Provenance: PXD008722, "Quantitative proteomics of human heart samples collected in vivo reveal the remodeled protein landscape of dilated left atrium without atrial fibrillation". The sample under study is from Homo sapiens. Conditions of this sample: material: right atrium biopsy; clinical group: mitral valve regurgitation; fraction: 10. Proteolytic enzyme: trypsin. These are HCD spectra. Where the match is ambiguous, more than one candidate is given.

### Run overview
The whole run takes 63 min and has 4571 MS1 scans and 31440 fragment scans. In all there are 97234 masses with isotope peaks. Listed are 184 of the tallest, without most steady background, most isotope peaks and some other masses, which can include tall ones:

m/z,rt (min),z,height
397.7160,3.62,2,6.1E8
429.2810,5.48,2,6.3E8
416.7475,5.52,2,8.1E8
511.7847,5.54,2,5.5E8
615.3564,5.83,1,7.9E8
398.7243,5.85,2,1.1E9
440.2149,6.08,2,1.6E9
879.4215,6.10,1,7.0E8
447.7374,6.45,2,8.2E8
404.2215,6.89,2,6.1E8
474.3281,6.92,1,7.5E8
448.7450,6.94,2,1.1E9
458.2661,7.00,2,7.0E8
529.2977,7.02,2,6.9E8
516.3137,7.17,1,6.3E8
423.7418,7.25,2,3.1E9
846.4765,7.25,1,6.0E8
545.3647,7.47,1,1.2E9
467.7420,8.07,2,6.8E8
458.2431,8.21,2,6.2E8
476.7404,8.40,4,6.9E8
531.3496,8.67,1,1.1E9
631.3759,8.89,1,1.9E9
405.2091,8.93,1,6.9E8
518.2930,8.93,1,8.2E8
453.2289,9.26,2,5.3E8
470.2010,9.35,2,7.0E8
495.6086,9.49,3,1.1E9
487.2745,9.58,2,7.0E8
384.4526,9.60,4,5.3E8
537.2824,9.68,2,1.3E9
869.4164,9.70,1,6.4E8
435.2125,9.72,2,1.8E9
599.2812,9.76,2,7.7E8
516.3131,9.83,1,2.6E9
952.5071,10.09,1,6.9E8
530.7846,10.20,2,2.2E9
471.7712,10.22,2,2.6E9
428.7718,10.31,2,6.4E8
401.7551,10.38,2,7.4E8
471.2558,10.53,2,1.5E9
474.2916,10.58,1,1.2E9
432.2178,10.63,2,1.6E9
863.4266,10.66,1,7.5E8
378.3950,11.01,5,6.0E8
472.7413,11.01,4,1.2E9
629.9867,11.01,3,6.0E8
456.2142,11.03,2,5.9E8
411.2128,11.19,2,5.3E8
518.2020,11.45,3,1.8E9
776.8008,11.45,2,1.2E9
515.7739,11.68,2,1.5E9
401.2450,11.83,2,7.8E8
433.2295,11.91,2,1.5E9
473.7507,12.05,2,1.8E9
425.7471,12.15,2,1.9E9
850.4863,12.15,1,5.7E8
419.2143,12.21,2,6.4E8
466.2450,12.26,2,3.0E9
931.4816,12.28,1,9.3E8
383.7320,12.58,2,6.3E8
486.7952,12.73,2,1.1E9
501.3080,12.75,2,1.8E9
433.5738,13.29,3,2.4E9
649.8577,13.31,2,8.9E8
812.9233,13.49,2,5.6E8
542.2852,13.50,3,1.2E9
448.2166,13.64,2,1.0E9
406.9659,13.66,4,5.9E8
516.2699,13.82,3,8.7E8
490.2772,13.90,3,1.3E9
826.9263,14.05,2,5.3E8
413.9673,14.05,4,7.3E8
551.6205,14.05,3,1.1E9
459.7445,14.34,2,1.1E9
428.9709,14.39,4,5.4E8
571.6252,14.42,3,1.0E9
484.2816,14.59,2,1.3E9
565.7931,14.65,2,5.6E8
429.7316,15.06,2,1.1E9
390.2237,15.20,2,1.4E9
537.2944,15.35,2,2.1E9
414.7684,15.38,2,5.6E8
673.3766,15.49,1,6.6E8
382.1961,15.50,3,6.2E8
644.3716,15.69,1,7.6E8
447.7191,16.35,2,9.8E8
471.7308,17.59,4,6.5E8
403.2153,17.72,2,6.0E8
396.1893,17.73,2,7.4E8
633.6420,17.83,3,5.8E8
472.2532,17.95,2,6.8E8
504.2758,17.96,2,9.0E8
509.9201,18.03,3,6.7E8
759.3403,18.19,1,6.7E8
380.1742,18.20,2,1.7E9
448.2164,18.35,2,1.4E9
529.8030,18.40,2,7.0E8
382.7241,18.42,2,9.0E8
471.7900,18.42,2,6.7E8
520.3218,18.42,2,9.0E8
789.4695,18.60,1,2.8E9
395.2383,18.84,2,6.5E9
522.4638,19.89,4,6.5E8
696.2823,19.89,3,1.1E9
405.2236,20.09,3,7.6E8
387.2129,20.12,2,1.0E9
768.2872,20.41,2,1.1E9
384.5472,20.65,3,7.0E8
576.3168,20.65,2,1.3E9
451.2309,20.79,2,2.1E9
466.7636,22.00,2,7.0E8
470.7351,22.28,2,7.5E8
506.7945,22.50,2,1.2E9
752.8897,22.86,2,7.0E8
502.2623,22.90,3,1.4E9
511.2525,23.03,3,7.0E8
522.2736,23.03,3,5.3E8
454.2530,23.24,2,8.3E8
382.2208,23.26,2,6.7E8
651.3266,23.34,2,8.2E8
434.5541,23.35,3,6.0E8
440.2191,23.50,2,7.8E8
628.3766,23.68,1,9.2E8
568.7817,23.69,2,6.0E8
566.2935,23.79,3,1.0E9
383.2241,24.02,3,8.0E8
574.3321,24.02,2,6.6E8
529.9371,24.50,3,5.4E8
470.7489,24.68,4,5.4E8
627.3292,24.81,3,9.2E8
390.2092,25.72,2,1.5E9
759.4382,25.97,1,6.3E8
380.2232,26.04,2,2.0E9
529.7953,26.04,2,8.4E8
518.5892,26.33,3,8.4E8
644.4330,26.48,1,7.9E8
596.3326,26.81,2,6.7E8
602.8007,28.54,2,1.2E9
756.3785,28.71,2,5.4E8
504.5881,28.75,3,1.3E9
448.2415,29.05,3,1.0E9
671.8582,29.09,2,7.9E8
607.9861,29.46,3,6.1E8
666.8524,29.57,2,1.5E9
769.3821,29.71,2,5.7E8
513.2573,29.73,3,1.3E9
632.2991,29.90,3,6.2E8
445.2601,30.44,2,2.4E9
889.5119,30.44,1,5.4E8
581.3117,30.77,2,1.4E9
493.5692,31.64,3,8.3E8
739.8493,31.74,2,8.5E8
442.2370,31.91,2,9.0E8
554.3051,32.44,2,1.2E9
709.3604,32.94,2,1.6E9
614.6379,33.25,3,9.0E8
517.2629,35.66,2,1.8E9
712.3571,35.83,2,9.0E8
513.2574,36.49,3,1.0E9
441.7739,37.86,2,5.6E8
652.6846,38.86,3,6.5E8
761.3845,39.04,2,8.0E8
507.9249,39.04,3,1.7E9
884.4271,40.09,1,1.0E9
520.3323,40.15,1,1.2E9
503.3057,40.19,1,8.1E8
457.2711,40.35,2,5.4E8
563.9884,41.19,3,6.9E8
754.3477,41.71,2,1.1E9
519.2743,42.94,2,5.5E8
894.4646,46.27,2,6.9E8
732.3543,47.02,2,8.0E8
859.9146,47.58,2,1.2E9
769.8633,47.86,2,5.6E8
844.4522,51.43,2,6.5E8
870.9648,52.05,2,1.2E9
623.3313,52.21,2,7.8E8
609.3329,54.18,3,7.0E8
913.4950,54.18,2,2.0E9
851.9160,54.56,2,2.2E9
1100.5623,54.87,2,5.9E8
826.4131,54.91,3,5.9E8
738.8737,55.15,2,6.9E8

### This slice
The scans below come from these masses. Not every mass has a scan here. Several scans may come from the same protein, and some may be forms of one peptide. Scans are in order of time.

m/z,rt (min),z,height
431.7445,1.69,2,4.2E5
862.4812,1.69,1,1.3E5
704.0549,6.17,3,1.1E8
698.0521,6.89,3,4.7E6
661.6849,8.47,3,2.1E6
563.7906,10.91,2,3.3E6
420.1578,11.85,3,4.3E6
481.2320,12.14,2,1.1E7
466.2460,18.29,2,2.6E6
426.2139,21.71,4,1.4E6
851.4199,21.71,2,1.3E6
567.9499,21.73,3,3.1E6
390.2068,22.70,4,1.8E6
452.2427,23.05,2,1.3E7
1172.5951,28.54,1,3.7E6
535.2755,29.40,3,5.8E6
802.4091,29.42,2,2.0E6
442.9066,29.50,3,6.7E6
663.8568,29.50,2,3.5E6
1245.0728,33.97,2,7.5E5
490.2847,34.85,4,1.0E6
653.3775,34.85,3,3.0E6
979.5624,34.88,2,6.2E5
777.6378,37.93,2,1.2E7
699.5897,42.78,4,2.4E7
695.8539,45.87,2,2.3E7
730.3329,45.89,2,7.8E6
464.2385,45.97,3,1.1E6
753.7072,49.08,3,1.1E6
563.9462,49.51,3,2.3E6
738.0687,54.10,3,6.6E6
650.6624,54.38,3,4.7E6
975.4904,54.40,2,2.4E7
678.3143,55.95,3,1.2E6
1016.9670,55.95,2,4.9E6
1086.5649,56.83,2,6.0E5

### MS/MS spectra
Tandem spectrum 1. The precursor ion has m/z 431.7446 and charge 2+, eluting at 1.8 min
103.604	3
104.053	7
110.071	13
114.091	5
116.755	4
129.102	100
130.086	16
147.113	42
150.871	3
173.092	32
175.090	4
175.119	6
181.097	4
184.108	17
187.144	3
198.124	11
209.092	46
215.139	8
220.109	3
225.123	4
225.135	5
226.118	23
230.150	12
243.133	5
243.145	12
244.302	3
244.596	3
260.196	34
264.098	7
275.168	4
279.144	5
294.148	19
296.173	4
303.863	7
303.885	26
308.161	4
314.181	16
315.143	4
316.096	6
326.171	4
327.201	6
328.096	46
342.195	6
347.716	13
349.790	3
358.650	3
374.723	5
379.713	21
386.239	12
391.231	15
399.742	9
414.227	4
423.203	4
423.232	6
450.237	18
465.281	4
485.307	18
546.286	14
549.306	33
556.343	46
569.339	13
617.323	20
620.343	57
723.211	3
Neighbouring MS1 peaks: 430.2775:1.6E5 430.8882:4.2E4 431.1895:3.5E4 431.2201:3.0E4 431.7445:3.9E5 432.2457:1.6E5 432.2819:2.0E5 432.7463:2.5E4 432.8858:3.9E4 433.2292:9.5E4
Explained peaks: {"104.053": "M immonium", "129.102": "y1-H2O", "130.086": "y1-NH3", "147.113": "y1", "198.124": "b4-H2O^2+", "225.135": "b2-H2O", "226.118": "b2-NH3", "230.150": "y2-CH4SO", "243.145": "b2", "294.148": "y2", "296.173": "b3-H2O", "314.181": "b3", "327.201": "internal AVGV", "374.723": "y7^2+", "386.239": "y4-CH4SO", "399.742": "precursor-CH4SO^2+", "423.232": "precursor-NH3^2+", "450.237": "y4", "485.307": "y5-CH4SO", "549.306": "y5", "556.343": "y6-CH4SO", "569.339": "b6", "620.343": "y6"}
ID: NKAVGVM[Oxidation]K [99%]
Source protein: Methionine aminopeptidase 1 (METAP1, P53582)

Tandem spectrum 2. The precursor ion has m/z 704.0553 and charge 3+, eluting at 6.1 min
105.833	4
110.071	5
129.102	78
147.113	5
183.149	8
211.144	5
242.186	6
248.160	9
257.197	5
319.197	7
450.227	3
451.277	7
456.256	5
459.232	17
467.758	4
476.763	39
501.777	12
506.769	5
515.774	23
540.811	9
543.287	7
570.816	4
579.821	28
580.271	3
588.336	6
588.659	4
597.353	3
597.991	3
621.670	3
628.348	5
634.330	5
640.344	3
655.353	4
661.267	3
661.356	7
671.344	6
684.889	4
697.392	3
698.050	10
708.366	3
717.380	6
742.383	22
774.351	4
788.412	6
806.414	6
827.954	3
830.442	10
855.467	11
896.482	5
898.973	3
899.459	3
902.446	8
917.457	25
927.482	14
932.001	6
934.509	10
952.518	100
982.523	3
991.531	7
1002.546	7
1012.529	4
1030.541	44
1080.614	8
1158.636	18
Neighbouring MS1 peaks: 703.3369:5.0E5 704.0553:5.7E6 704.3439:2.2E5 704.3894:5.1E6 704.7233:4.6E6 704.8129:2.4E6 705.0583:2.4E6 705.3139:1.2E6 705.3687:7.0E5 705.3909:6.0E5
Explained peaks: {"110.071": "H immonium", "129.102": "b2^2+", "147.113": "y1", "183.149": "internal PL-CO", "211.144": "internal PL", "242.186": "internal IK", "248.160": "y2", "257.197": "b2", "319.197": "y3", "450.227": "b8-H2O^2+", "451.277": "b4", "456.256": "y4", "459.232": "b8^2+", "467.758": "y9-H2O^2+", "476.763": "y9^2+", "506.769": "b9-H2O^2+", "515.774": "b9^2+", "540.811": "y10^2+", "543.287": "y5", "570.816": "b10-H2O^2+", "579.821": "b10^2+", "588.336": "b5", "597.353": "y11^2+", "628.348": "b11^2+", "634.330": "internal PLAQSH", "661.356": "y18^3+", "671.344": "y6", "684.889": "b12^2+", "697.392": "y13^2+", "698.050": "precursor-H2O^3+", "717.380": "b6", "742.383": "y7", "788.412": "b7", "827.954": "b15^2+", "830.442": "y15^2+", "855.467": "y8", "896.482": "b16^2+", "898.973": "y16^2+", "917.457": "b8", "927.482": "y17^2+", "932.001": "b17^2+", "934.509": "y9-H2O", "952.518": "y9", "982.523": "b18^2+", "991.531": "y18^2+", "1002.546": "a9", "1012.529": "b9-H2O", "1030.541": "b9", "1080.614": "y10", "1158.636": "b10"}
ID: KKGHHEAEIKPLAQSHATK [65%]; alternatively KKGHHEAELKPLAQSHATK [30%]
Leucine and isoleucine cannot be told apart here.
Source protein: Myoglobin (MB, P02144)

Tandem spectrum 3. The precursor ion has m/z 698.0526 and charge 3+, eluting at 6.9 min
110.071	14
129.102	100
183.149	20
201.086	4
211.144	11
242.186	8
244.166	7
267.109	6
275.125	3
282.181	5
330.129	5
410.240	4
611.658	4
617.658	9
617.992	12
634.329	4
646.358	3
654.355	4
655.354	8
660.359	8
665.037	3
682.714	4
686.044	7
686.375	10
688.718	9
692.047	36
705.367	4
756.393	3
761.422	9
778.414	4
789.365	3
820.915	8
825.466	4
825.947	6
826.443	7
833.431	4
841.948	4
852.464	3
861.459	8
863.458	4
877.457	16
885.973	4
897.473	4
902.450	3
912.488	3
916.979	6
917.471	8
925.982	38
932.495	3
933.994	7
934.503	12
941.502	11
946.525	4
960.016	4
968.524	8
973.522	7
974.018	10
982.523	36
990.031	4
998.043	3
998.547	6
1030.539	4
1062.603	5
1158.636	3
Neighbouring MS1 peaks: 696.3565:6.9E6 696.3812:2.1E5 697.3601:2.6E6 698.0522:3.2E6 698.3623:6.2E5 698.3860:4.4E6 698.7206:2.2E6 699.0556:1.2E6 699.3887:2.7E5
Explained peaks: {"110.071": "H immonium", "129.102": "b2^2+", "183.149": "internal PL-CO", "201.086": "internal EA", "211.144": "internal PL", "242.186": "internal IK", "267.109": "internal HE", "275.125": "internal HH", "282.181": "internal PLA", "330.129": "internal EAE", "410.240": "internal PLAQ", "634.329": "internal PLAQSH", "655.354": "y18^3+", "692.047": "precursor-H2O^3+", "934.503": "y9", "973.522": "b18^2+", "974.018": "y18-NH3^2+", "982.523": "y18^2+", "1030.539": "b9", "1062.603": "y10", "1158.636": "b10"}
ID: KKGHHEAEIKPLAQSHAT[Dehydrated]K [15%]; alternatively KKGHHEAELKPLAQSHAT[Dehydrated]K [10%]; alternatively KKGHHEAEIKPLAQS[Dehydrated]HATK [10%]
Source protein: Myoglobin (MB, P02144), if the peptide is right

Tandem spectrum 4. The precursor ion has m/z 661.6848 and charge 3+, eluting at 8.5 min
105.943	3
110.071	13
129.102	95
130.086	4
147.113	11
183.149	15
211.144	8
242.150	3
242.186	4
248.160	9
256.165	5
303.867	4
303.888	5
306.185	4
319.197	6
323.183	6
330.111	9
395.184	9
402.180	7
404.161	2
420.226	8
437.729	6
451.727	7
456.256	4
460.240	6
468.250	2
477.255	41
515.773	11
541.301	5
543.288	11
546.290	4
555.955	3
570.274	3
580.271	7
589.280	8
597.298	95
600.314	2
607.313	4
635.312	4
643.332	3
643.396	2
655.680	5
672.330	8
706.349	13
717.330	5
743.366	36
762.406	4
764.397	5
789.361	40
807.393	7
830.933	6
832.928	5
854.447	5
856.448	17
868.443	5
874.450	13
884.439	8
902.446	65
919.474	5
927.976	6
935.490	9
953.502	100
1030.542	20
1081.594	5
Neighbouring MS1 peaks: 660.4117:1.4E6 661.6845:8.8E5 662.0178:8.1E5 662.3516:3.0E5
Explained peaks: {"110.071": "H immonium", "129.102": "y1-H2O", "130.086": "y1-NH3", "147.113": "y1", "183.149": "internal PL-CO", "211.144": "internal PL", "242.186": "internal IK", "248.160": "y2", "319.197": "y3", "323.183": "b3", "395.184": "b7^2+", "451.727": "b8^2+", "456.256": "y4", "460.240": "b4", "468.250": "y9-H2O^2+", "477.255": "y9^2+", "515.773": "b9^2+", "541.301": "y10^2+", "543.288": "y5", "589.280": "b5", "635.312": "internal PLAQ[Deamidated]SH", "655.680": "precursor-H2O^3+", "672.330": "y6", "743.366": "y7", "762.406": "y14^2+", "764.397": "b14^2+", "789.361": "b7", "830.933": "y15^2+", "832.928": "b15^2+", "856.448": "y8", "868.443": "b16^2+", "874.450": "a8", "884.439": "b8-H2O", "902.446": "b8", "927.976": "y17^2+", "935.490": "y9-H2O", "953.502": "y9", "1030.542": "b9", "1081.594": "y10"}
ID: KGHHEAEIKPLAQ[Deamidated]SHATK [60%]; alternatively KGHHEAELKPLAQ[Deamidated]SHATK [35%]
Leucine and isoleucine cannot be told apart here.
Source protein: Myoglobin (MB, P02144)

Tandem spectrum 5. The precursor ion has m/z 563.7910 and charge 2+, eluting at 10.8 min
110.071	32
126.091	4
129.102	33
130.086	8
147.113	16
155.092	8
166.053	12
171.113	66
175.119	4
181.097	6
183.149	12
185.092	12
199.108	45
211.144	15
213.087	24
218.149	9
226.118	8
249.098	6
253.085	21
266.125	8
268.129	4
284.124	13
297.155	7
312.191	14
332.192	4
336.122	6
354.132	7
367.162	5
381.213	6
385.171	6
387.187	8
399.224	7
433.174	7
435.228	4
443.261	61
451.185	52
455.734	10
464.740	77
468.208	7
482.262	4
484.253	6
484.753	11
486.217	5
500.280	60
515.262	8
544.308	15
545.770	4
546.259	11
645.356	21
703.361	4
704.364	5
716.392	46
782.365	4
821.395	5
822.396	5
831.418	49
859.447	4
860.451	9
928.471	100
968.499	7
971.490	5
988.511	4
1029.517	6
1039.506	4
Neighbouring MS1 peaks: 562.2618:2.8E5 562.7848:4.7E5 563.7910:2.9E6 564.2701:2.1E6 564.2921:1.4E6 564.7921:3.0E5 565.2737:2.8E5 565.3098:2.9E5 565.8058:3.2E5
Explained peaks: {"129.102": "y1-H2O", "130.086": "y1-NH3", "147.113": "y1", "171.113": "a2", "181.097": "b2-H2O", "185.092": "internal PD-CO", "199.108": "b2", "213.087": "internal PD", "218.149": "y2", "226.118": "internal PQ", "284.124": "internal PDA", "297.155": "internal PQA", "385.171": "internal TPDA", "443.261": "y4", "455.734": "y9-H2O^2+", "464.740": "y9^2+", "486.217": "internal PDATT", "515.262": "y10^2+", "544.308": "y5", "645.356": "y6", "716.392": "y7", "831.418": "y8", "928.471": "y9", "1029.517": "y10"}
ID: PTPDATTPQAK [99%]
Source protein: Tyrosine 3-monooxygenase (TH, P07101)

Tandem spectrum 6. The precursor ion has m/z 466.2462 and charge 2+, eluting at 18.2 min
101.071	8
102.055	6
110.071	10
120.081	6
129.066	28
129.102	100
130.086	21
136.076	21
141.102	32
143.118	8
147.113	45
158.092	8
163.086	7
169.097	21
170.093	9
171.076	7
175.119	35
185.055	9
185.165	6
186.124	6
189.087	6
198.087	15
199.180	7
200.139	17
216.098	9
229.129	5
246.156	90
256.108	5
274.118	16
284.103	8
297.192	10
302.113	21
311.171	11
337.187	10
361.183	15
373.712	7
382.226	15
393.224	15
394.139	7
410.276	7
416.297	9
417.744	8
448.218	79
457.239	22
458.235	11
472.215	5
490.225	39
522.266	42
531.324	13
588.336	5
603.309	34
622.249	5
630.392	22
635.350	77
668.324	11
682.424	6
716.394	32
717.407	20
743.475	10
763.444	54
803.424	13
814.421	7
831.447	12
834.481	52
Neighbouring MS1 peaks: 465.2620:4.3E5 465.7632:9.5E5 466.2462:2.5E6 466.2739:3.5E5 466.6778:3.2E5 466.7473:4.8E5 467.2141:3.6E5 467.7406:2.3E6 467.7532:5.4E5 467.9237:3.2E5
Explained peaks: {"101.071": "a1", "102.055": "E immonium", "158.092": "y1-NH3", "175.119": "y1", "198.087": "b2-H2O", "216.098": "b2", "229.129": "y2-NH3", "246.156": "y2", "311.171": "b3-H2O", "361.183": "y3", "457.239": "precursor-H2O^2+", "472.215": "y4-H2O", "490.225": "y4", "603.309": "y5", "668.324": "b6-H2O", "716.394": "y6", "803.424": "y7"}
ID: QSLIEDAR [99%]
Source protein: Tyrosine 3-monooxygenase (TH, P07101)

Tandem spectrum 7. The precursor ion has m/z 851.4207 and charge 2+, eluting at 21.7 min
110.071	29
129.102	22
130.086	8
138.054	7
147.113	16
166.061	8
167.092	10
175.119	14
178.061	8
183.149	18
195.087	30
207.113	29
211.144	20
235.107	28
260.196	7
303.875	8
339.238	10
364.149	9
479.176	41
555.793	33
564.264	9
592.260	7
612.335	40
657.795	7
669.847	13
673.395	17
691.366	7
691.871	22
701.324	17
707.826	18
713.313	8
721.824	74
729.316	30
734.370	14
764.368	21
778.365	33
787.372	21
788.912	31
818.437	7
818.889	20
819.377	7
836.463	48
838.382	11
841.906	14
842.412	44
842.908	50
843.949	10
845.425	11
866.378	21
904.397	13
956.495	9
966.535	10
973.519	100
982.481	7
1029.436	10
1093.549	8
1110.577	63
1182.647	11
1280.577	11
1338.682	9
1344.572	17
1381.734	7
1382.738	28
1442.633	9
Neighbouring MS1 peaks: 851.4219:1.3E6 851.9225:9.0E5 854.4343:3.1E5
Explained peaks: {"110.071": "H immonium", "129.102": "y1-H2O", "130.086": "y1-NH3", "147.113": "y1", "207.113": "a2", "235.107": "b2", "260.196": "y2", "364.149": "b3", "479.176": "b4", "555.793": "y8^2+", "564.264": "a5", "592.260": "b5", "612.335": "y9^2+", "657.795": "b10^2+", "669.847": "y10^2+", "673.395": "y5", "701.324": "a6", "713.313": "b11-NH3^2+", "721.824": "b11^2+", "729.316": "b6", "734.370": "y11^2+", "778.365": "b12^2+", "836.463": "y6", "838.382": "a7", "842.412": "precursor-H2O^2+", "842.908": "precursor-NH3^2+", "866.378": "b7", "956.495": "y7-NH3", "973.519": "y7", "1029.436": "b8", "1093.549": "y8-NH3", "1110.577": "y8", "1338.682": "y10", "1442.633": "b11"}
ID: SFEDIHHYREQIK [99%]
Source protein: GTPase KRas (KRAS, P01116)

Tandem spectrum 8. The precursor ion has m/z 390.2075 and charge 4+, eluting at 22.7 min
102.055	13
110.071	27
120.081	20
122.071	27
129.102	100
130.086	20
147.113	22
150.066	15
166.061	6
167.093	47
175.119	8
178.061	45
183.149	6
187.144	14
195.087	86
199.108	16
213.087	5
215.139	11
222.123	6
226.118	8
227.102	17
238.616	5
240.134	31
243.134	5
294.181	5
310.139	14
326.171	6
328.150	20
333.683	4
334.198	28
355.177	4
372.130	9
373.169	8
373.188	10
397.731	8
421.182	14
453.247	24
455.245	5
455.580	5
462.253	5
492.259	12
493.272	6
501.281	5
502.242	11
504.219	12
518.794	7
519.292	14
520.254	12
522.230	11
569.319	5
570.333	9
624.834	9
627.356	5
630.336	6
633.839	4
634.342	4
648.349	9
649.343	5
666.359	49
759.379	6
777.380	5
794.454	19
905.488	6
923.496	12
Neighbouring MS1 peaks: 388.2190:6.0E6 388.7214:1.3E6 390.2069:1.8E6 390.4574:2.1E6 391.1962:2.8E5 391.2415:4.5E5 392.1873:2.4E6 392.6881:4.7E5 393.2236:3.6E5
Explained peaks: {"102.055": "E immonium", "110.071": "H immonium", "120.081": "F immonium", "129.102": "y1-H2O", "130.086": "y1-NH3", "147.113": "y1", "167.093": "a2", "187.144": "internal TL-CO", "195.087": "b2", "199.108": "internal PE-CO", "215.139": "internal TL", "226.118": "internal D[Dehydrated]K", "227.102": "internal PE", "243.134": "internal LE", "294.181": "y2", "310.139": "internal PET-H2O", "328.150": "internal PET", "333.683": "y5^2+", "373.188": "internal KFD[Dehydrated]", "397.731": "y6^2+", "421.182": "b4", "453.247": "y7-H2O^2+", "455.245": "y11^3+", "455.580": "y11^3+ isotope", "462.253": "y7^2+", "501.281": "y4-H2O", "504.219": "b5-H2O", "518.794": "y8^2+", "519.292": "y4", "520.254": "internal FD[Dehydrated]KF", "522.230": "b5", "569.319": "y9^2+", "624.834": "y10-H2O^2+", "633.839": "y10^2+", "634.342": "y10^2+ isotope", "648.349": "y5-H2O", "666.359": "y5", "794.454": "y6", "905.488": "y7-H2O", "923.496": "y7"}
ID: GHPETLEKFD[Dehydrated]KFK [90%]
Source protein: Myoglobin (MB, P02144)

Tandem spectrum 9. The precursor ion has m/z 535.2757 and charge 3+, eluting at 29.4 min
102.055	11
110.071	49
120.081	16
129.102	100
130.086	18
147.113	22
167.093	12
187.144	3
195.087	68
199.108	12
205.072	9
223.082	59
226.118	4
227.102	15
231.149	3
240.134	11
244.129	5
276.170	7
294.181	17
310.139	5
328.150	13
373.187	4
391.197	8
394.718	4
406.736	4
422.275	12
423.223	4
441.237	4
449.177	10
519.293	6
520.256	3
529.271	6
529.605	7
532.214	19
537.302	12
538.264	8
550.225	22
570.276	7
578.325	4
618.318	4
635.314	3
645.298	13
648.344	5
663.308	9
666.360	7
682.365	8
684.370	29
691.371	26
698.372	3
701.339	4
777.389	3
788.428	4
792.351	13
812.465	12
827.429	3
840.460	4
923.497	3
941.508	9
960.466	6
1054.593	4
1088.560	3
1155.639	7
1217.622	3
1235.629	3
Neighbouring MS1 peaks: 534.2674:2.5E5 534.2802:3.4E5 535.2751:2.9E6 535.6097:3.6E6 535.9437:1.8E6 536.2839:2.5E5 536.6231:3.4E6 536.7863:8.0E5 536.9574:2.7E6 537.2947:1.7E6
Explained peaks: {"102.055": "E immonium", "110.071": "H immonium", "120.081": "F immonium", "129.102": "y1-H2O", "130.086": "y1-NH3", "147.113": "y1", "195.087": "a2", "199.108": "internal PE-CO", "205.072": "b2-H2O", "223.082": "b2", "227.102": "internal PE", "244.129": "internal DK", "276.170": "y2-H2O", "294.181": "y2", "310.139": "internal PET-H2O", "328.150": "internal PET", "391.197": "internal KFD", "406.736": "y6^2+", "422.275": "y3", "449.177": "b4", "519.293": "y4-H2O", "529.271": "precursor-H2O^3+", "529.605": "precursor-H2O^3+ isotope", "532.214": "b5-H2O", "537.302": "y4", "538.264": "internal FDKF", "550.225": "b5", "570.276": "internal PETLE", "578.325": "y9^2+", "635.314": "a6", "645.298": "b6-H2O", "663.308": "b6", "666.360": "y5-H2O", "682.365": "y11-H2O^2+", "684.370": "y5", "691.371": "y11^2+", "698.372": "internal PETLEK", "792.351": "b7", "812.465": "y6", "923.497": "y7-H2O", "941.508": "y7", "1054.593": "y8", "1155.639": "y9"}
ID: [Formyl]-GHPETLEKFDKFK [90%]
Source protein: Myoglobin (MB, P02144)

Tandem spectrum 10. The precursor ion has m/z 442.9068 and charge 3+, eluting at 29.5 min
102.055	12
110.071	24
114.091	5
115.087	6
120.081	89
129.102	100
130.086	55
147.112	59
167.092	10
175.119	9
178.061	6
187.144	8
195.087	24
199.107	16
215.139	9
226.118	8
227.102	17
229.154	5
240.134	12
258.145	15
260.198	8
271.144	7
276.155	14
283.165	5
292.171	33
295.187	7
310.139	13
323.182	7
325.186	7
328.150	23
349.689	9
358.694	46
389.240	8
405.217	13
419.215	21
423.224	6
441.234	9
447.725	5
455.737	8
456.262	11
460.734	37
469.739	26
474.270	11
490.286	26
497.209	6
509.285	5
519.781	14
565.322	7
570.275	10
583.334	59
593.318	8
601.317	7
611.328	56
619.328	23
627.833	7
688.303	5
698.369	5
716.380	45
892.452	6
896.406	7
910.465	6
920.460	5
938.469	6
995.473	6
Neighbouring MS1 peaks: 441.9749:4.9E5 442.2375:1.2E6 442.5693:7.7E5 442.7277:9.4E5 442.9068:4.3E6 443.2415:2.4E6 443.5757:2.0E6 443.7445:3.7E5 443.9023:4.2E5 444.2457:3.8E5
Explained peaks: {"102.055": "E immonium", "110.071": "H immonium", "114.091": "a1", "120.081": "F immonium", "129.102": "y1-H2O", "130.086": "y1-NH3", "147.112": "y1", "167.092": "internal GH-CO", "187.144": "internal TL-CO", "195.087": "internal GH", "199.107": "internal PE-CO", "215.139": "internal TL", "227.102": "internal PE", "258.145": "y2-H2O", "271.144": "b2-H2O", "276.155": "y2", "310.139": "internal PET-H2O", "323.182": "internal KGH", "328.150": "internal PET", "349.689": "y6-H2O^2+", "358.694": "y6^2+", "389.240": "y3", "419.215": "b7^2+", "441.234": "internal PETL", "455.737": "y8^2+", "456.262": "b4-H2O", "460.734": "b8-H2O^2+", "469.739": "b8^2+", "474.270": "b4", "490.286": "y4", "519.781": "y9^2+", "570.275": "internal PETLE", "583.334": "a5", "593.318": "y10^2+", "601.317": "y5-H2O", "611.328": "b5", "619.328": "y5", "698.369": "y6-H2O", "716.380": "y6", "892.452": "y8-H2O", "910.465": "y8", "920.460": "b8-H2O", "938.469": "b8"}
ID: [Formyl]-LFKGHPETLEK [90%]
Source protein: Myoglobin (MB, P02144)

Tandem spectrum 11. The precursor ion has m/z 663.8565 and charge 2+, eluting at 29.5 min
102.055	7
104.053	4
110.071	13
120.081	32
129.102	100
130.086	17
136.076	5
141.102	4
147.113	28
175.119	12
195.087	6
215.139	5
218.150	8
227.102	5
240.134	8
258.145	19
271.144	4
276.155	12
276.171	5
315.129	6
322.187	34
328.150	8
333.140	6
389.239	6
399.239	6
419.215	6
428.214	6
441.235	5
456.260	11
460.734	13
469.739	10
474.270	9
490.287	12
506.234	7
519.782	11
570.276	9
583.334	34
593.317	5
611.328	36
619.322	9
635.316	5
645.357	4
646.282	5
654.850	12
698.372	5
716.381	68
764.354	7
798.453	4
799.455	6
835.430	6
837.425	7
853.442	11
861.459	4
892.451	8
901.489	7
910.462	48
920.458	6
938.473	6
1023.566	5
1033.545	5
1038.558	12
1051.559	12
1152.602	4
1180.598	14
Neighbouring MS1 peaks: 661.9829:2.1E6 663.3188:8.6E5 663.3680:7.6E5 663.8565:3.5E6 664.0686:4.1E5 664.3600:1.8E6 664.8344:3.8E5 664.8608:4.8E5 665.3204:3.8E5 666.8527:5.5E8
Same neutral mass as scan 10, in a different charge state and at about the same time. Shared peaks include that scan's y1, y2, y3, y4, y6, y8, y9^2+ and y10^2+.
Explained peaks: {"102.055": "E immonium", "110.071": "H immonium", "120.081": "F immonium", "129.102": "y1-H2O", "130.086": "y1-NH3", "147.113": "y1", "195.087": "internal GH", "215.139": "internal TL", "227.102": "internal PE", "258.145": "y2-H2O", "271.144": "b2-H2O", "276.155": "y2", "276.171": "internal FK", "328.150": "internal PET", "389.239": "y3", "399.239": "b3-H2O", "419.215": "b7^2+", "441.235": "internal PETL", "456.260": "b4-H2O", "460.734": "b8-H2O^2+", "469.739": "b8^2+", "474.270": "b4", "490.287": "y4", "519.782": "y9^2+", "570.276": "internal PETLE", "583.334": "a5", "593.317": "y10^2+", "611.328": "b5", "654.850": "precursor-H2O^2+", "698.372": "y6-H2O", "716.381": "y6", "835.430": "y7-H2O", "837.425": "b7", "853.442": "y7", "892.451": "y8-H2O", "910.462": "y8", "920.458": "b8-H2O", "938.473": "b8", "1023.566": "a9", "1033.545": "b9-H2O", "1038.558": "y9", "1051.559": "b9", "1152.602": "a10", "1180.598": "b10"}
ID: [Formyl]-LFKGHPETLEK [90%]
Source protein: Myoglobin (MB, P02144)

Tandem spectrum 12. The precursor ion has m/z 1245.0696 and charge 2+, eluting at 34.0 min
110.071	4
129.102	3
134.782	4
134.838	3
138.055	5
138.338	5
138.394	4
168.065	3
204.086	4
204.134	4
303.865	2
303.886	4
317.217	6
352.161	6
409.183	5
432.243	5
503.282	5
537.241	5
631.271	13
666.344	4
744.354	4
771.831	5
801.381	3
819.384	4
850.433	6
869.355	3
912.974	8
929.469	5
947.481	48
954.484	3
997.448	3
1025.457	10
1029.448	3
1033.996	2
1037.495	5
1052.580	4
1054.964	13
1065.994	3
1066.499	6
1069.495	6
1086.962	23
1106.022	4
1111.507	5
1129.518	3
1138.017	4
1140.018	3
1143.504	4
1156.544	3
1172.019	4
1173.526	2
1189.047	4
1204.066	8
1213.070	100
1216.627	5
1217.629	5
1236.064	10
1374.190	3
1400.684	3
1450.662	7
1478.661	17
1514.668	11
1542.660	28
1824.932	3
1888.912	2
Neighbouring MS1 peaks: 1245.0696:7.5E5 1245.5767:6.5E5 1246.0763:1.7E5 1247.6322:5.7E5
Explained peaks: {"110.071": "H immonium", "129.102": "y1-H2O", "204.134": "y2", "317.217": "y3", "352.161": "b3", "409.183": "b4", "432.243": "y4", "503.282": "y5", "537.241": "b5", "631.271": "internal PPSYAD", "666.344": "y6", "771.831": "b13^2+", "850.433": "y8", "869.355": "b8", "929.469": "y9-H2O", "947.481": "y9", "1025.457": "b9", "1029.448": "b18^2+", "1037.495": "y19-CH4SO^2+", "1069.495": "y19^2+", "1086.962": "b19^2+", "1106.022": "y20-CH4SO^2+", "1129.518": "y20-NH3^2+", "1138.017": "y20^2+", "1143.504": "b20^2+", "1172.019": "b21^2+", "1213.070": "precursor-CH4SO^2+", "1236.064": "precursor-H2O^2+", "1400.684": "y13-CH4SO", "1478.661": "b13-CH4SO", "1514.668": "a13", "1542.660": "b13", "1888.912": "y17-CH4SO"}
ID: [Acetyl]-ATHGQTC[Carbamidomethyl]ARPM[Oxidation]C[Carbamidomethyl]IPPSYADLGK [99%]
Source protein: Non-selective voltage-gated ion channel VDAC2 (VDAC2, P45880)

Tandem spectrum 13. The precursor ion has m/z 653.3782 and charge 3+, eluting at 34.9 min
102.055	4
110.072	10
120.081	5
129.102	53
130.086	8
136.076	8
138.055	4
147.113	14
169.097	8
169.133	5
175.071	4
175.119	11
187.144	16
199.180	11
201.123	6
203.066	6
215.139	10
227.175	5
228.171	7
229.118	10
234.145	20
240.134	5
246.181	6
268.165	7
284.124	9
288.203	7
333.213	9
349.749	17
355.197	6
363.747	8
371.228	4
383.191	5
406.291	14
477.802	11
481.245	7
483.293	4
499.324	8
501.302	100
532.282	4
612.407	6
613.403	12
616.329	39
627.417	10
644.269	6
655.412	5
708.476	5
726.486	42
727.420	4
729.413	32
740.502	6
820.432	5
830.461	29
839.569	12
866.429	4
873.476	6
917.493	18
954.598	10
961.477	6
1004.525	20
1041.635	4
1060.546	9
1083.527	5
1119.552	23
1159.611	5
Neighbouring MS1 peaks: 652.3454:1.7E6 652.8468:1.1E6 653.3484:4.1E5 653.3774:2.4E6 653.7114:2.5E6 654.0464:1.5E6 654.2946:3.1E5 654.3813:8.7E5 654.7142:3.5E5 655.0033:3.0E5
Explained peaks: {"129.102": "y1-H2O", "130.086": "y1-NH3", "147.113": "y1", "169.097": "internal PA", "175.071": "internal SS", "187.144": "internal TI-CO", "199.180": "internal LL-CO", "201.123": "internal SL", "203.066": "internal DS", "215.139": "internal TI", "227.175": "internal LL", "228.171": "b2", "229.118": "internal ID", "234.145": "y2", "268.165": "internal PAV", "284.124": "internal DPA", "333.213": "y3", "355.197": "internal PAVS", "363.747": "b7^2+", "371.228": "internal GSLL", "383.191": "internal DPAV", "477.802": "b9^2+", "483.293": "b5-NH3", "501.302": "y5", "613.403": "b6", "616.329": "y6", "708.476": "b7-H2O", "726.486": "b7", "729.413": "y7", "830.461": "y8", "839.569": "b8", "917.493": "y9", "954.598": "b9", "1004.525": "y10", "1041.635": "b10", "1119.552": "y11"}
ID: VKKGSLLIDSSTIDPAVSK [99%]
Source protein: 3-hydroxyisobutyrate dehydrogenase, mitochondrial (HIBADH, P31937)

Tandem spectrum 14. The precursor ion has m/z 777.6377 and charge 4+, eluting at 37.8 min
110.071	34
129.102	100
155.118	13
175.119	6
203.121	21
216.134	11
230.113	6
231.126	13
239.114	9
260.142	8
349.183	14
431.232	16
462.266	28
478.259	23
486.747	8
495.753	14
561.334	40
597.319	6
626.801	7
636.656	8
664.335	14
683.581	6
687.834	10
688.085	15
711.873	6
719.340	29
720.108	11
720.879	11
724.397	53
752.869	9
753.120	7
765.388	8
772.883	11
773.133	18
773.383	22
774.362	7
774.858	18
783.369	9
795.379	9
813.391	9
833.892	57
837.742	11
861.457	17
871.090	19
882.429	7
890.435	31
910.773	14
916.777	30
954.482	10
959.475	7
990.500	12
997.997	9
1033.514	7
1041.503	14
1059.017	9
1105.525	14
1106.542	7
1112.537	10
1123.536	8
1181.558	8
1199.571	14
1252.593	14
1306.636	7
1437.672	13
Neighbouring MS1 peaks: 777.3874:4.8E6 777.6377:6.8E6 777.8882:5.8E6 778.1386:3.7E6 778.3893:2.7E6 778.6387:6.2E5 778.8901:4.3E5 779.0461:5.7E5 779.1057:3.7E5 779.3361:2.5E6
Explained peaks: {"110.071": "H immonium", "175.119": "y1", "203.121": "a2", "216.134": "internal SK", "230.113": "internal TQ", "239.114": "internal HT", "260.142": "internal MK", "349.183": "y3", "431.232": "y7^2+", "462.266": "y4", "478.259": "b4-H2O", "486.747": "y8-H2O^2+", "495.753": "y8^2+", "561.334": "y5", "597.319": "b5", "626.801": "y10^2+", "636.656": "y16^3+", "664.335": "b12^2+", "687.834": "y24^4+", "688.085": "y24^4+ isotope", "711.873": "b13-H2O^2+", "719.340": "y12^2+", "720.879": "b13^2+", "724.397": "y6", "765.388": "y20^3+", "772.883": "precursor-H2O^4+", "773.133": "precursor-NH3^4+", "773.383": "precursor-NH3^4+ isotope", "774.362": "y13-H2O^2+", "774.858": "y13-NH3^2+", "783.369": "y13^2+", "795.379": "b7-H2O", "813.391": "b7", "833.892": "y14^2+", "861.457": "y7", "871.090": "y23^3+", "882.429": "b23^3+", "890.435": "y15^2+", "916.777": "y24^3+", "954.482": "y16^2+", "959.475": "y25^3+", "990.500": "y8", "997.997": "y17^2+", "1033.514": "y18^2+", "1041.503": "b9", "1059.017": "b19^2+", "1105.525": "y9", "1112.537": "b10", "1123.536": "b20^2+", "1181.558": "b11-H2O", "1199.571": "b11", "1252.593": "y10", "1437.672": "y12"}
ID: VMKHTTDLDASKITQGQFDEHYVLSSR as its M+1 isotope [99%]
Source protein: Creatine kinase S-type, mitochondrial (CKMT2, P17540)

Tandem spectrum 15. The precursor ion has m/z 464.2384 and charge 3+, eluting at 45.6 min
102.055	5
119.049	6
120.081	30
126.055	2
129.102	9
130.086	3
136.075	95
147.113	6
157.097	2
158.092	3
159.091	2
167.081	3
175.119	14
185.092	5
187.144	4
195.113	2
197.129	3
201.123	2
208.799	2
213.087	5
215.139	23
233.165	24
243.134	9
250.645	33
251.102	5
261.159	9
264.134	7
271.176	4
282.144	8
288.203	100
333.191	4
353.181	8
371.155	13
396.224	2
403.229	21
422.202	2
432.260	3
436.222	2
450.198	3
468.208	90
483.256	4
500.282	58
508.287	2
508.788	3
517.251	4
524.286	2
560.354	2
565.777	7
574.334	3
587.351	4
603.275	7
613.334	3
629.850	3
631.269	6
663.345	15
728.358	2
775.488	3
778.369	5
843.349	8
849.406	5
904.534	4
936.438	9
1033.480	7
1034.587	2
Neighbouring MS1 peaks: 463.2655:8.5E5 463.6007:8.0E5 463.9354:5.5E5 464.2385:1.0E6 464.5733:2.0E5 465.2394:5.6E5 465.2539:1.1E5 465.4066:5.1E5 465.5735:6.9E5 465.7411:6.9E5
Explained peaks: {"120.081": "F immonium", "136.075": "Y immonium", "157.097": "internal PS-CO", "158.092": "y1-NH3", "167.081": "internal PS-H2O", "175.119": "y1", "185.092": "internal PS", "195.113": "internal PP", "213.087": "internal PD", "233.165": "a2", "250.645": "y4^2+", "261.159": "b2", "264.134": "internal PPS-H2O", "271.176": "y2-NH3", "282.144": "internal PPS", "288.203": "y2", "353.181": "internal PPSA", "371.155": "internal PSAD", "403.229": "y3", "468.208": "internal PPSAD", "483.256": "y4-NH3", "500.282": "y4", "517.251": "y9^2+", "524.286": "b5-H2O", "565.777": "y10^2+", "613.334": "b6", "631.269": "internal PPSADY", "663.345": "y5", "728.358": "b7", "778.369": "y6", "849.406": "y7", "936.438": "y8"}
ID: LFPPSADYPDLR [99%]
Source protein: Creatine kinase S-type, mitochondrial (CKMT2, P17540)

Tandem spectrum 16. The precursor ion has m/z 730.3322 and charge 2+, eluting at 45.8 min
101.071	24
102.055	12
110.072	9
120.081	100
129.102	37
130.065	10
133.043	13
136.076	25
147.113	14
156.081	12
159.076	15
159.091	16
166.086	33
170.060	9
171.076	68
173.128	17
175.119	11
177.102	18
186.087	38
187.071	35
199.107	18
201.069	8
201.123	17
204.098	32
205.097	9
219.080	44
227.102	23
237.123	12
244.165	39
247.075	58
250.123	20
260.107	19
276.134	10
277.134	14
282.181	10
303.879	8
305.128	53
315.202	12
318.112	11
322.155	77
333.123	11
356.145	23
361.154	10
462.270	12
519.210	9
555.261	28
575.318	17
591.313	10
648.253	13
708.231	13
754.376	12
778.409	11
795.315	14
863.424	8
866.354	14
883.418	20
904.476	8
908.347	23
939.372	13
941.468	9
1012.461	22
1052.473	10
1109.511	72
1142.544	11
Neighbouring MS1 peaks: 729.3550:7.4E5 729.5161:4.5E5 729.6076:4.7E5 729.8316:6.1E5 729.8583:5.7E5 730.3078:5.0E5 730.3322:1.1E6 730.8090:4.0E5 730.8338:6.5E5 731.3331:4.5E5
Explained peaks: {"101.071": "Q immonium", "102.055": "E immonium", "120.081": "F immonium", "136.076": "Y immonium", "186.087": "y2-H2O", "187.071": "y2-NH3", "204.098": "y2", "219.080": "a2", "247.075": "b2", "318.112": "b3", "778.409": "y7", "941.468": "y8", "1052.473": "b9", "1142.544": "y10"}
ID: DMASNYKELGFQG [98%]
Source protein: Myoglobin (MB, P02144)
Likely interfering peptide: WYPEEYEFAPK, charge 2, m/z 729.83; its peaks: y1 147.113, y2 244.165, y3 315.202, y4 462.270, y5 591.313, y6 754.376, y7 883.418, y8 1012.461, y9 1109.511

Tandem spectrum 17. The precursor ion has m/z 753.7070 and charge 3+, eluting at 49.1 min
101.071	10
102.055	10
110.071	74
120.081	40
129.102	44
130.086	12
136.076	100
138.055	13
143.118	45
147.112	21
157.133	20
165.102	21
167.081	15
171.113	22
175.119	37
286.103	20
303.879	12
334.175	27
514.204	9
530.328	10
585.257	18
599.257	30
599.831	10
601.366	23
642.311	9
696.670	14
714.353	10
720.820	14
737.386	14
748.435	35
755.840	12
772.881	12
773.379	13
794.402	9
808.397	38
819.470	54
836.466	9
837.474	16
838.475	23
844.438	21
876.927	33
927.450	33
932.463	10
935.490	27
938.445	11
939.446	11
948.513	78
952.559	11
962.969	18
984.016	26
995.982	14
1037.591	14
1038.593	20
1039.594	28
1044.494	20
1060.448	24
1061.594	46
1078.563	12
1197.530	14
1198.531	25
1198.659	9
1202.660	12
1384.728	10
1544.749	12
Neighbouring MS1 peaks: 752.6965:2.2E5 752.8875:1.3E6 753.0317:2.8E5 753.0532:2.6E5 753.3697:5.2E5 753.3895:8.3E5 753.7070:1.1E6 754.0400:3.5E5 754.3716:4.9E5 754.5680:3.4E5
Explained peaks: {"102.055": "E immonium", "110.071": "H immonium", "120.081": "F immonium", "136.076": "Y immonium", "143.118": "a2", "171.113": "b2", "175.119": "y1", "334.175": "b3", "530.328": "y4", "599.257": "b11^2+", "599.831": "y10^2+", "601.366": "y5", "642.311": "y17^3+", "696.670": "y18^3+", "714.353": "b7", "748.435": "y6", "755.840": "b14^2+", "772.881": "y13^2+", "773.379": "y13^2+ isotope", "808.397": "y14^2+", "819.470": "y7", "876.927": "y15^2+", "927.450": "y16^2+", "948.513": "y8", "962.969": "y17^2+", "1044.494": "y18^2+", "1060.448": "b10", "1061.594": "y9", "1198.659": "y10", "1384.728": "y12", "1544.749": "y13"}
ID: GLYATHAC[Carbamidomethyl]GEHLEAFALLER as its M+1 isotope [99%]
Source protein: Tyrosine 3-monooxygenase (TH, P07101)

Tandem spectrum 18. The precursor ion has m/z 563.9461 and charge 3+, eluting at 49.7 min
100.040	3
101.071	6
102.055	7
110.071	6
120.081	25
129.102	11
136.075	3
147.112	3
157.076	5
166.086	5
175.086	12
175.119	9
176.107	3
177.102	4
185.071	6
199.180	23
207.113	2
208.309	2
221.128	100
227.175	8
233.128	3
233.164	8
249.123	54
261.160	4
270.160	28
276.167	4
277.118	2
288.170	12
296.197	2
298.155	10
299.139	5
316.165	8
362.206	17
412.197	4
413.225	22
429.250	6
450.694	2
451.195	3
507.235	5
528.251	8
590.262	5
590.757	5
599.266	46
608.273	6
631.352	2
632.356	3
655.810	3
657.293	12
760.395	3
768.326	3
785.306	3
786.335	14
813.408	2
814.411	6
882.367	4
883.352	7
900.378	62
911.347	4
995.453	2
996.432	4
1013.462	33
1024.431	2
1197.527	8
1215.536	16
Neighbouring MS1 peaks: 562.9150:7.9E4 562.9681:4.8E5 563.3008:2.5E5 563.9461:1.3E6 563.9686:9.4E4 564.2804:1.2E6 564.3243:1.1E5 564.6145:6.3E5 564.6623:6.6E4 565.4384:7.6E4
Explained peaks: {"102.055": "E immonium", "110.071": "H immonium", "120.081": "F immonium", "175.119": "y1", "199.180": "internal LI-CO", "207.113": "y3^2+", "221.128": "a2", "227.175": "internal LI", "233.164": "internal FL-CO", "249.123": "b2", "261.160": "internal FL", "276.167": "y2", "288.170": "internal IW[Oxidation]-CO", "316.165": "internal IW[Oxidation]", "362.206": "b3", "413.225": "y3", "429.250": "internal LIW[Oxidation]", "450.694": "y7^2+", "507.235": "y8^2+", "528.251": "y4", "599.266": "y9-H2O^2+", "608.273": "y9^2+", "655.810": "y10-H2O^2+", "657.293": "y5", "768.326": "y6-H2O", "786.335": "y6", "882.367": "y7-H2O", "883.352": "y7-NH3", "900.378": "y7", "995.453": "y8-H2O", "996.432": "y8-NH3", "1013.462": "y8", "1197.527": "y9-H2O", "1215.536": "y9"}
ID: TFLIW[Oxidation]INEEDHTR [90%]
Source protein: Creatine kinase S-type, mitochondrial (CKMT2, P17540)

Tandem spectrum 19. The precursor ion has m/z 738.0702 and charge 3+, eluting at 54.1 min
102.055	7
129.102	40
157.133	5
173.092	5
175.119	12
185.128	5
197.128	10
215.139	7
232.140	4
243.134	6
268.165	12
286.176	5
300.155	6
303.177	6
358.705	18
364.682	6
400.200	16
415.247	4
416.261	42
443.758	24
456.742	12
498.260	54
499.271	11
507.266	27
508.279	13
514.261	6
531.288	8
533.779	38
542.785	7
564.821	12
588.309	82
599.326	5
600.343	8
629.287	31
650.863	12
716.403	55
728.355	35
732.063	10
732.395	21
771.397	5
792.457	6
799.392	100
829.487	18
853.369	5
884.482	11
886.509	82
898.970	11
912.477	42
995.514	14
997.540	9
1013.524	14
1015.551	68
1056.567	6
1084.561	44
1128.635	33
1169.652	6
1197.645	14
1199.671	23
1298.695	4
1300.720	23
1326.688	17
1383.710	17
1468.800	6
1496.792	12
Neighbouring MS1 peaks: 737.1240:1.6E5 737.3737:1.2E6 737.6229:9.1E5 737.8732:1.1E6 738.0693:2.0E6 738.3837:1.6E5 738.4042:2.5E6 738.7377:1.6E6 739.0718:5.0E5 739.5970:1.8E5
Explained peaks: {"102.055": "E immonium", "157.133": "internal AI-CO", "173.092": "internal TA", "175.119": "y1", "185.128": "internal AI", "197.128": "internal IT-H2O", "215.139": "internal IT", "232.140": "y2", "243.134": "internal LE", "268.165": "internal AIT-H2O", "286.176": "internal AIT", "300.155": "internal LEG", "303.177": "y3", "358.705": "y7^2+", "364.682": "b6^2+", "400.200": "b7^2+", "415.247": "y8^2+", "416.261": "y4", "443.758": "y9^2+", "456.742": "b8^2+", "498.260": "b9-H2O^2+", "499.271": "y10-H2O^2+", "507.266": "b9^2+", "508.279": "y10^2+", "514.261": "b4", "531.288": "y5", "533.779": "b10-H2O^2+", "542.785": "b10^2+", "564.821": "y11^2+", "588.309": "y6", "599.326": "b11^2+", "600.343": "y12^2+", "629.287": "b5", "650.863": "y13^2+", "716.403": "y7", "728.355": "b6", "732.063": "precursor-H2O^3+", "732.395": "precursor-NH3^3+", "771.397": "a7", "792.457": "y16^2+", "799.392": "b7", "829.487": "y8", "884.482": "a8", "886.509": "y9", "898.970": "b17^2+", "912.477": "b8", "995.514": "b9-H2O", "997.540": "y10-H2O", "1013.524": "b9", "1015.551": "y10", "1056.567": "a10", "1084.561": "b10", "1128.635": "y11", "1169.652": "a11", "1197.645": "b11", "1199.671": "y12", "1298.695": "a12", "1300.720": "y13", "1326.688": "b12", "1383.710": "b13", "1468.800": "a14", "1496.792": "b14"}
ID: REVEN[Deamidated]VAITALEGLKGDLAGR [98%]
Source protein: Creatine kinase S-type, mitochondrial (CKMT2, P17540)

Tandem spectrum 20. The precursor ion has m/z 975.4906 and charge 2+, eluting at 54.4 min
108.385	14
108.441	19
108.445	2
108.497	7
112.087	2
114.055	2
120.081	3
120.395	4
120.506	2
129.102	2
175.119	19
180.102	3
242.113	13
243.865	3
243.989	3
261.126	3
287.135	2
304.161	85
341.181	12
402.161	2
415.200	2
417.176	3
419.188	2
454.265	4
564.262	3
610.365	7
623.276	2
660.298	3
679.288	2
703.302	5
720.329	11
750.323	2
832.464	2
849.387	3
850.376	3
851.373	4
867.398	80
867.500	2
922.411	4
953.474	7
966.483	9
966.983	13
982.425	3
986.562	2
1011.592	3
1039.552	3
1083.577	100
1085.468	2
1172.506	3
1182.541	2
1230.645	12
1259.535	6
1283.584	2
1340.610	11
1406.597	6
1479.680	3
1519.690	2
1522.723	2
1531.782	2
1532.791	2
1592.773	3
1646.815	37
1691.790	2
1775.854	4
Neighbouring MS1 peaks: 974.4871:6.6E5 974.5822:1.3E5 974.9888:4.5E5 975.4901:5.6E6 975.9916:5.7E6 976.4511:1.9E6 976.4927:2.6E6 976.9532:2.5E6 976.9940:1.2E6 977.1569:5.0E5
Explained peaks: {"112.087": "R-NH3 immonium", "114.055": "b1", "120.081": "F immonium", "175.119": "y1", "242.113": "b2", "287.135": "y2-NH3", "304.161": "y2", "341.181": "b3", "402.161": "y3-NH3", "417.176": "internal DFPG", "419.188": "y3", "454.265": "b4", "610.365": "b5", "623.276": "y5", "703.302": "y6-NH3", "720.329": "y6", "849.387": "y7-H2O", "850.376": "y7-NH3", "867.398": "y7", "867.500": "b8", "966.483": "precursor-H2O^2+", "966.983": "precursor-NH3^2+", "982.425": "y8", "1083.577": "b10", "1182.541": "y10", "1230.645": "b11", "1283.584": "y11", "1340.610": "y12", "1479.680": "y13-NH3", "1531.782": "b14", "1532.791": "b14 isotope", "1592.773": "y14-NH3", "1646.815": "b15", "1775.854": "b16"}
ID: [Acetyl]-AQVLRGTVTDFPGFDER [99%]
Source protein: Annexin A5 (ANXA5, P08758)

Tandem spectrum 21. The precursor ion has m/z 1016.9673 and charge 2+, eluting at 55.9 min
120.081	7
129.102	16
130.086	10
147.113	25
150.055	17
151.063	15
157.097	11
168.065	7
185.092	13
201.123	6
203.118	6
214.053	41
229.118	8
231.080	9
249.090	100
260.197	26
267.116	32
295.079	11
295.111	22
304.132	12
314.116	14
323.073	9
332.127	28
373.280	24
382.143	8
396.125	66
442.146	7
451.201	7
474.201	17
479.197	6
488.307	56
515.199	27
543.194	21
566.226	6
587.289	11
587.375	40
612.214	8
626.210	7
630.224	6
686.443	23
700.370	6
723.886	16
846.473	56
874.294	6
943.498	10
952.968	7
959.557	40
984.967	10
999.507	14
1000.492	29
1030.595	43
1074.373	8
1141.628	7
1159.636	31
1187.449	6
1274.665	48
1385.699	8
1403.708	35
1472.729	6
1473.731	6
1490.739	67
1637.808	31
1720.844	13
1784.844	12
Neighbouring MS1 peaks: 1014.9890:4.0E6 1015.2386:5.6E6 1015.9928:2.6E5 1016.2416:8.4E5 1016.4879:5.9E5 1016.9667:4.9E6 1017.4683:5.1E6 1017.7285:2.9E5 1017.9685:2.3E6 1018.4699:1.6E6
Explained peaks: {"120.081": "F immonium", "129.102": "y1-H2O", "130.086": "y1-NH3", "147.113": "y1", "185.092": "b2-CH4SO", "201.123": "internal DL-CO", "229.118": "internal DL", "231.080": "b2-H2O", "249.090": "b2", "260.197": "y2", "267.116": "internal M[Oxidation]F-CO", "295.079": "internal M[Oxidation]M[Oxidation]", "295.111": "internal M[Oxidation]F", "332.127": "b3-CH4SO", "373.280": "y3", "382.143": "internal M[Oxidation]FS", "396.125": "b3", "442.146": "internal M[Oxidation]M[Oxidation]F", "474.201": "internal EALC[Carbamidomethyl]", "479.197": "b4-CH4SO", "488.307": "y4", "515.199": "a4", "543.194": "b4", "566.226": "b5-CH4SO", "587.375": "y5", "612.214": "b5-H2O", "630.224": "b5", "686.443": "y6", "846.473": "y7", "874.294": "b7", "959.557": "y8", "984.967": "precursor-CH4SO^2+", "1030.595": "y9", "1074.373": "b9", "1141.628": "y10-H2O", "1159.636": "y10", "1187.449": "b10", "1274.665": "y11", "1385.699": "y12-H2O", "1403.708": "y12", "1472.729": "y13-H2O", "1473.731": "y13-H2O isotope", "1490.739": "y13", "1637.808": "y14", "1720.844": "y15-CH4SO", "1784.844": "y15"}
ID: TM[Oxidation]M[Oxidation]FSEDEALC[Carbamidomethyl]VVDLLK [99%]
Source protein: Kinectin (KTN1, Q86UP2)

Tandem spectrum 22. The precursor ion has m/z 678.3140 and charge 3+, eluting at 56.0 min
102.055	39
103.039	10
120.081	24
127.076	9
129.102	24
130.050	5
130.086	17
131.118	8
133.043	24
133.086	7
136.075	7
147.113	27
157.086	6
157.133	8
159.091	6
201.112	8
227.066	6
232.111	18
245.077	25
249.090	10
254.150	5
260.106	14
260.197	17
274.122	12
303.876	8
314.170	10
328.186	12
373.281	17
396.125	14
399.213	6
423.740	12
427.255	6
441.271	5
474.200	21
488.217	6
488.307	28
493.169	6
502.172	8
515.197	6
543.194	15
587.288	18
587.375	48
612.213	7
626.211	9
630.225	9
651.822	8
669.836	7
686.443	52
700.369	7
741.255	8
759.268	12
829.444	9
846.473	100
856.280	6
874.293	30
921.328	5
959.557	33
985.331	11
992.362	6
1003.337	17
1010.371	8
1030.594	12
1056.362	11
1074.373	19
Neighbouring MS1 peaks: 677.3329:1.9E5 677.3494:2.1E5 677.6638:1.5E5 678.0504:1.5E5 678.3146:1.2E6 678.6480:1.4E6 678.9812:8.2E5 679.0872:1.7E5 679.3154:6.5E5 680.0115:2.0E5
Same neutral mass as scan 21, in a different charge state and at about the same time. Recurring here: that scan's y2, y3, y4, y5, y6, y7, y8 and y9.
Explained peaks: {"102.055": "E immonium", "120.081": "F immonium", "129.102": "y1-H2O", "130.086": "y1-NH3", "133.043": "C(cam) immonium", "147.113": "y1", "227.066": "internal ED-H2O", "232.111": "internal C[Carbamidomethyl]V-CO", "245.077": "internal ED", "249.090": "b2", "260.106": "internal C[Carbamidomethyl]V", "260.197": "y2", "274.122": "internal LC[Carbamidomethyl]", "314.170": "internal EAL", "328.186": "internal VDL", "373.281": "y3", "396.125": "b3", "423.740": "y7^2+", "427.255": "internal VVDL", "441.271": "internal VDLL", "474.200": "internal EALC[Carbamidomethyl]", "488.307": "y4", "515.197": "a4", "543.194": "b4", "587.375": "y5", "612.213": "b5-H2O", "630.225": "b5", "686.443": "y6", "741.255": "b6-H2O", "759.268": "b6", "829.444": "y7-NH3", "846.473": "y7", "856.280": "b7-H2O", "874.293": "b7", "959.557": "y8", "985.331": "b8-H2O", "1003.337": "b8", "1010.371": "b9-CH4SO", "1030.594": "y9", "1056.362": "b9-H2O", "1074.373": "b9"}
ID: TM[Oxidation]M[Oxidation]FSEDEALC[Carbamidomethyl]VVDLLK [99%]
Source protein: Kinectin (KTN1, Q86UP2)

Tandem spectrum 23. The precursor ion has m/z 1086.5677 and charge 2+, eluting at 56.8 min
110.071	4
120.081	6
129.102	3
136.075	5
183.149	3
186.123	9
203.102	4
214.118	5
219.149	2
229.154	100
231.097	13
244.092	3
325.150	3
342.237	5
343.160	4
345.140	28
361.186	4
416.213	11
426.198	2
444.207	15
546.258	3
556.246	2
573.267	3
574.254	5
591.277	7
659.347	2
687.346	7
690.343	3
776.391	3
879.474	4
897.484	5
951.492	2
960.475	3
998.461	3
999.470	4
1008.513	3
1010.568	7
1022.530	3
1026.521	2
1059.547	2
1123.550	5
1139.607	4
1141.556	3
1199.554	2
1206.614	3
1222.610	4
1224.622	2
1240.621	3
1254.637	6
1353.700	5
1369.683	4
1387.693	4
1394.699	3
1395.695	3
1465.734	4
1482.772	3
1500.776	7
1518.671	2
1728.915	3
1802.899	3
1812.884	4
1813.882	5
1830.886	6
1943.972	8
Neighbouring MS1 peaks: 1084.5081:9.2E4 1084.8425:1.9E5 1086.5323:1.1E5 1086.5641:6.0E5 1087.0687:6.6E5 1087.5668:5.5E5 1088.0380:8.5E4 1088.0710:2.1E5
Explained peaks: {"110.071": "H immonium", "120.081": "F immonium", "136.075": "Y immonium", "186.123": "internal NV-CO", "203.102": "a2", "214.118": "internal NV", "229.154": "y2", "231.097": "b2", "244.092": "internal EN", "325.150": "internal ENV-H2O", "342.237": "y3", "343.160": "internal ENV", "345.140": "b3", "361.186": "internal NVF", "416.213": "a4", "426.198": "b4-H2O", "444.207": "b4", "573.267": "b5-H2O", "574.254": "b5-NH3", "591.277": "b5", "690.343": "b6", "897.484": "y8-H2O", "1010.568": "y9-H2O", "1240.621": "b11-NH3", "1394.699": "b12", "1395.695": "b12 isotope", "1465.734": "b13", "1482.772": "y13", "1728.915": "y15", "1802.899": "a16", "1812.884": "b16-H2O", "1813.882": "b16-H2O isotope", "1830.886": "b16", "1943.972": "b17"}
ID: TENVFVDEPLIHATTYIPL [99%]
Source protein: Kinectin (KTN1, Q86UP2)

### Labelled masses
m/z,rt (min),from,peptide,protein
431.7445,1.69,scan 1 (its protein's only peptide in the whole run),NKAVGVM[Oxidation]K,METAP1 (rests on one peptide)
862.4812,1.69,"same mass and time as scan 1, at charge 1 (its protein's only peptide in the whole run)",NKAVGVM[Oxidation]K,METAP1 (rests on one peptide)
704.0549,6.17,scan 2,KKGHHEAEIKPLAQSHATK (I or L uncertain),MB
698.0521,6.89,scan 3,KKGHHEAEIKPLAQSHAT[Dehydrated]K (only a guess),"MB, if the peptide is right"
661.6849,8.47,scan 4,KGHHEAEIKPLAQ[Deamidated]SHATK (I or L uncertain),MB
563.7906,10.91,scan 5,PTPDATTPQAK,TH
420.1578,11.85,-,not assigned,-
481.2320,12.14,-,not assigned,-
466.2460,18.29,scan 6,QSLIEDAR,TH
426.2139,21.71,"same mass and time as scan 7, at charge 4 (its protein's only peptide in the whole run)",SFEDIHHYREQIK,KRAS (rests on one peptide)
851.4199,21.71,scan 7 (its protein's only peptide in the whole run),SFEDIHHYREQIK,KRAS (rests on one peptide)
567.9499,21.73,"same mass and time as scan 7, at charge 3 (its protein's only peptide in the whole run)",SFEDIHHYREQIK,KRAS (rests on one peptide)
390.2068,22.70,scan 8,GHPETLEKFD[Dehydrated]KFK,MB
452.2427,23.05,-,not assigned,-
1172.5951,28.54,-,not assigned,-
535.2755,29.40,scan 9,[Formyl]-GHPETLEKFDKFK,MB
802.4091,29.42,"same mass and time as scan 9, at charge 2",[Formyl]-GHPETLEKFDKFK,MB
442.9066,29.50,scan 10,[Formyl]-LFKGHPETLEK,MB
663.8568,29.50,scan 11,[Formyl]-LFKGHPETLEK,MB
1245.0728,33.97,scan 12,[Acetyl]-ATHGQTC[Carbamidomethyl]ARPM[Oxidation]C[Carbamidomethyl]IPPSYADLGK,VDAC2
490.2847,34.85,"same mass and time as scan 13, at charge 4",VKKGSLLIDSSTIDPAVSK,HIBADH
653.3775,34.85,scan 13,VKKGSLLIDSSTIDPAVSK,HIBADH
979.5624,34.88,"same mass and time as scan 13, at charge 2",VKKGSLLIDSSTIDPAVSK,HIBADH
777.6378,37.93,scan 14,VMKHTTDLDASKITQGQFDEHYVLSSR as its M+1 isotope,CKMT2
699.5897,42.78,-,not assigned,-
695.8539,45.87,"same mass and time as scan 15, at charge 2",LFPPSADYPDLR,CKMT2
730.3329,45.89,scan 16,DMASNYKELGFQG,MB
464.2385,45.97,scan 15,LFPPSADYPDLR,CKMT2
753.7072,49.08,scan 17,GLYATHAC[Carbamidomethyl]GEHLEAFALLER as its M+1 isotope,TH
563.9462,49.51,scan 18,TFLIW[Oxidation]INEEDHTR,CKMT2
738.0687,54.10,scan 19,REVEN[Deamidated]VAITALEGLKGDLAGR,CKMT2
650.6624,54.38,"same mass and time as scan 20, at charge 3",[Acetyl]-AQVLRGTVTDFPGFDER,ANXA5
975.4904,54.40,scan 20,[Acetyl]-AQVLRGTVTDFPGFDER,ANXA5
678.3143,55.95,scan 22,TM[Oxidation]M[Oxidation]FSEDEALC[Carbamidomethyl]VVDLLK,KTN1
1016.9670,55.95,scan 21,TM[Oxidation]M[Oxidation]FSEDEALC[Carbamidomethyl]VVDLLK,KTN1
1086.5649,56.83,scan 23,TENVFVDEPLIHATTYIPL,KTN1

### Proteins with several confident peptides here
- Scans 2, 4, 8, 9, 10, 11 and 16: 5 peptides of Myoglobin (MB, P02144). These scans cover residues 33-48, 79-97 and 142-154 of its 154 residues. Scan 3 may belong here too.
- Scans 5, 6 and 17: 3 peptides of Tyrosine 3-monooxygenase (TH, P07101). These scans cover residues 2-12, 70-77 and 272-291 of its 528 residues.
- Scans 14, 15, 18 and 19: 4 peptides of Creatine kinase S-type, mitochondrial (CKMT2, P17540). These scans cover residues 47-58, 138-164, 186-206 and 258-270 of its 419 residues.
- Scans 21, 22 and 23: 2 peptides of Kinectin (KTN1, Q86UP2). These scans cover residues 218-236 and 293-309 of its 1357 residues.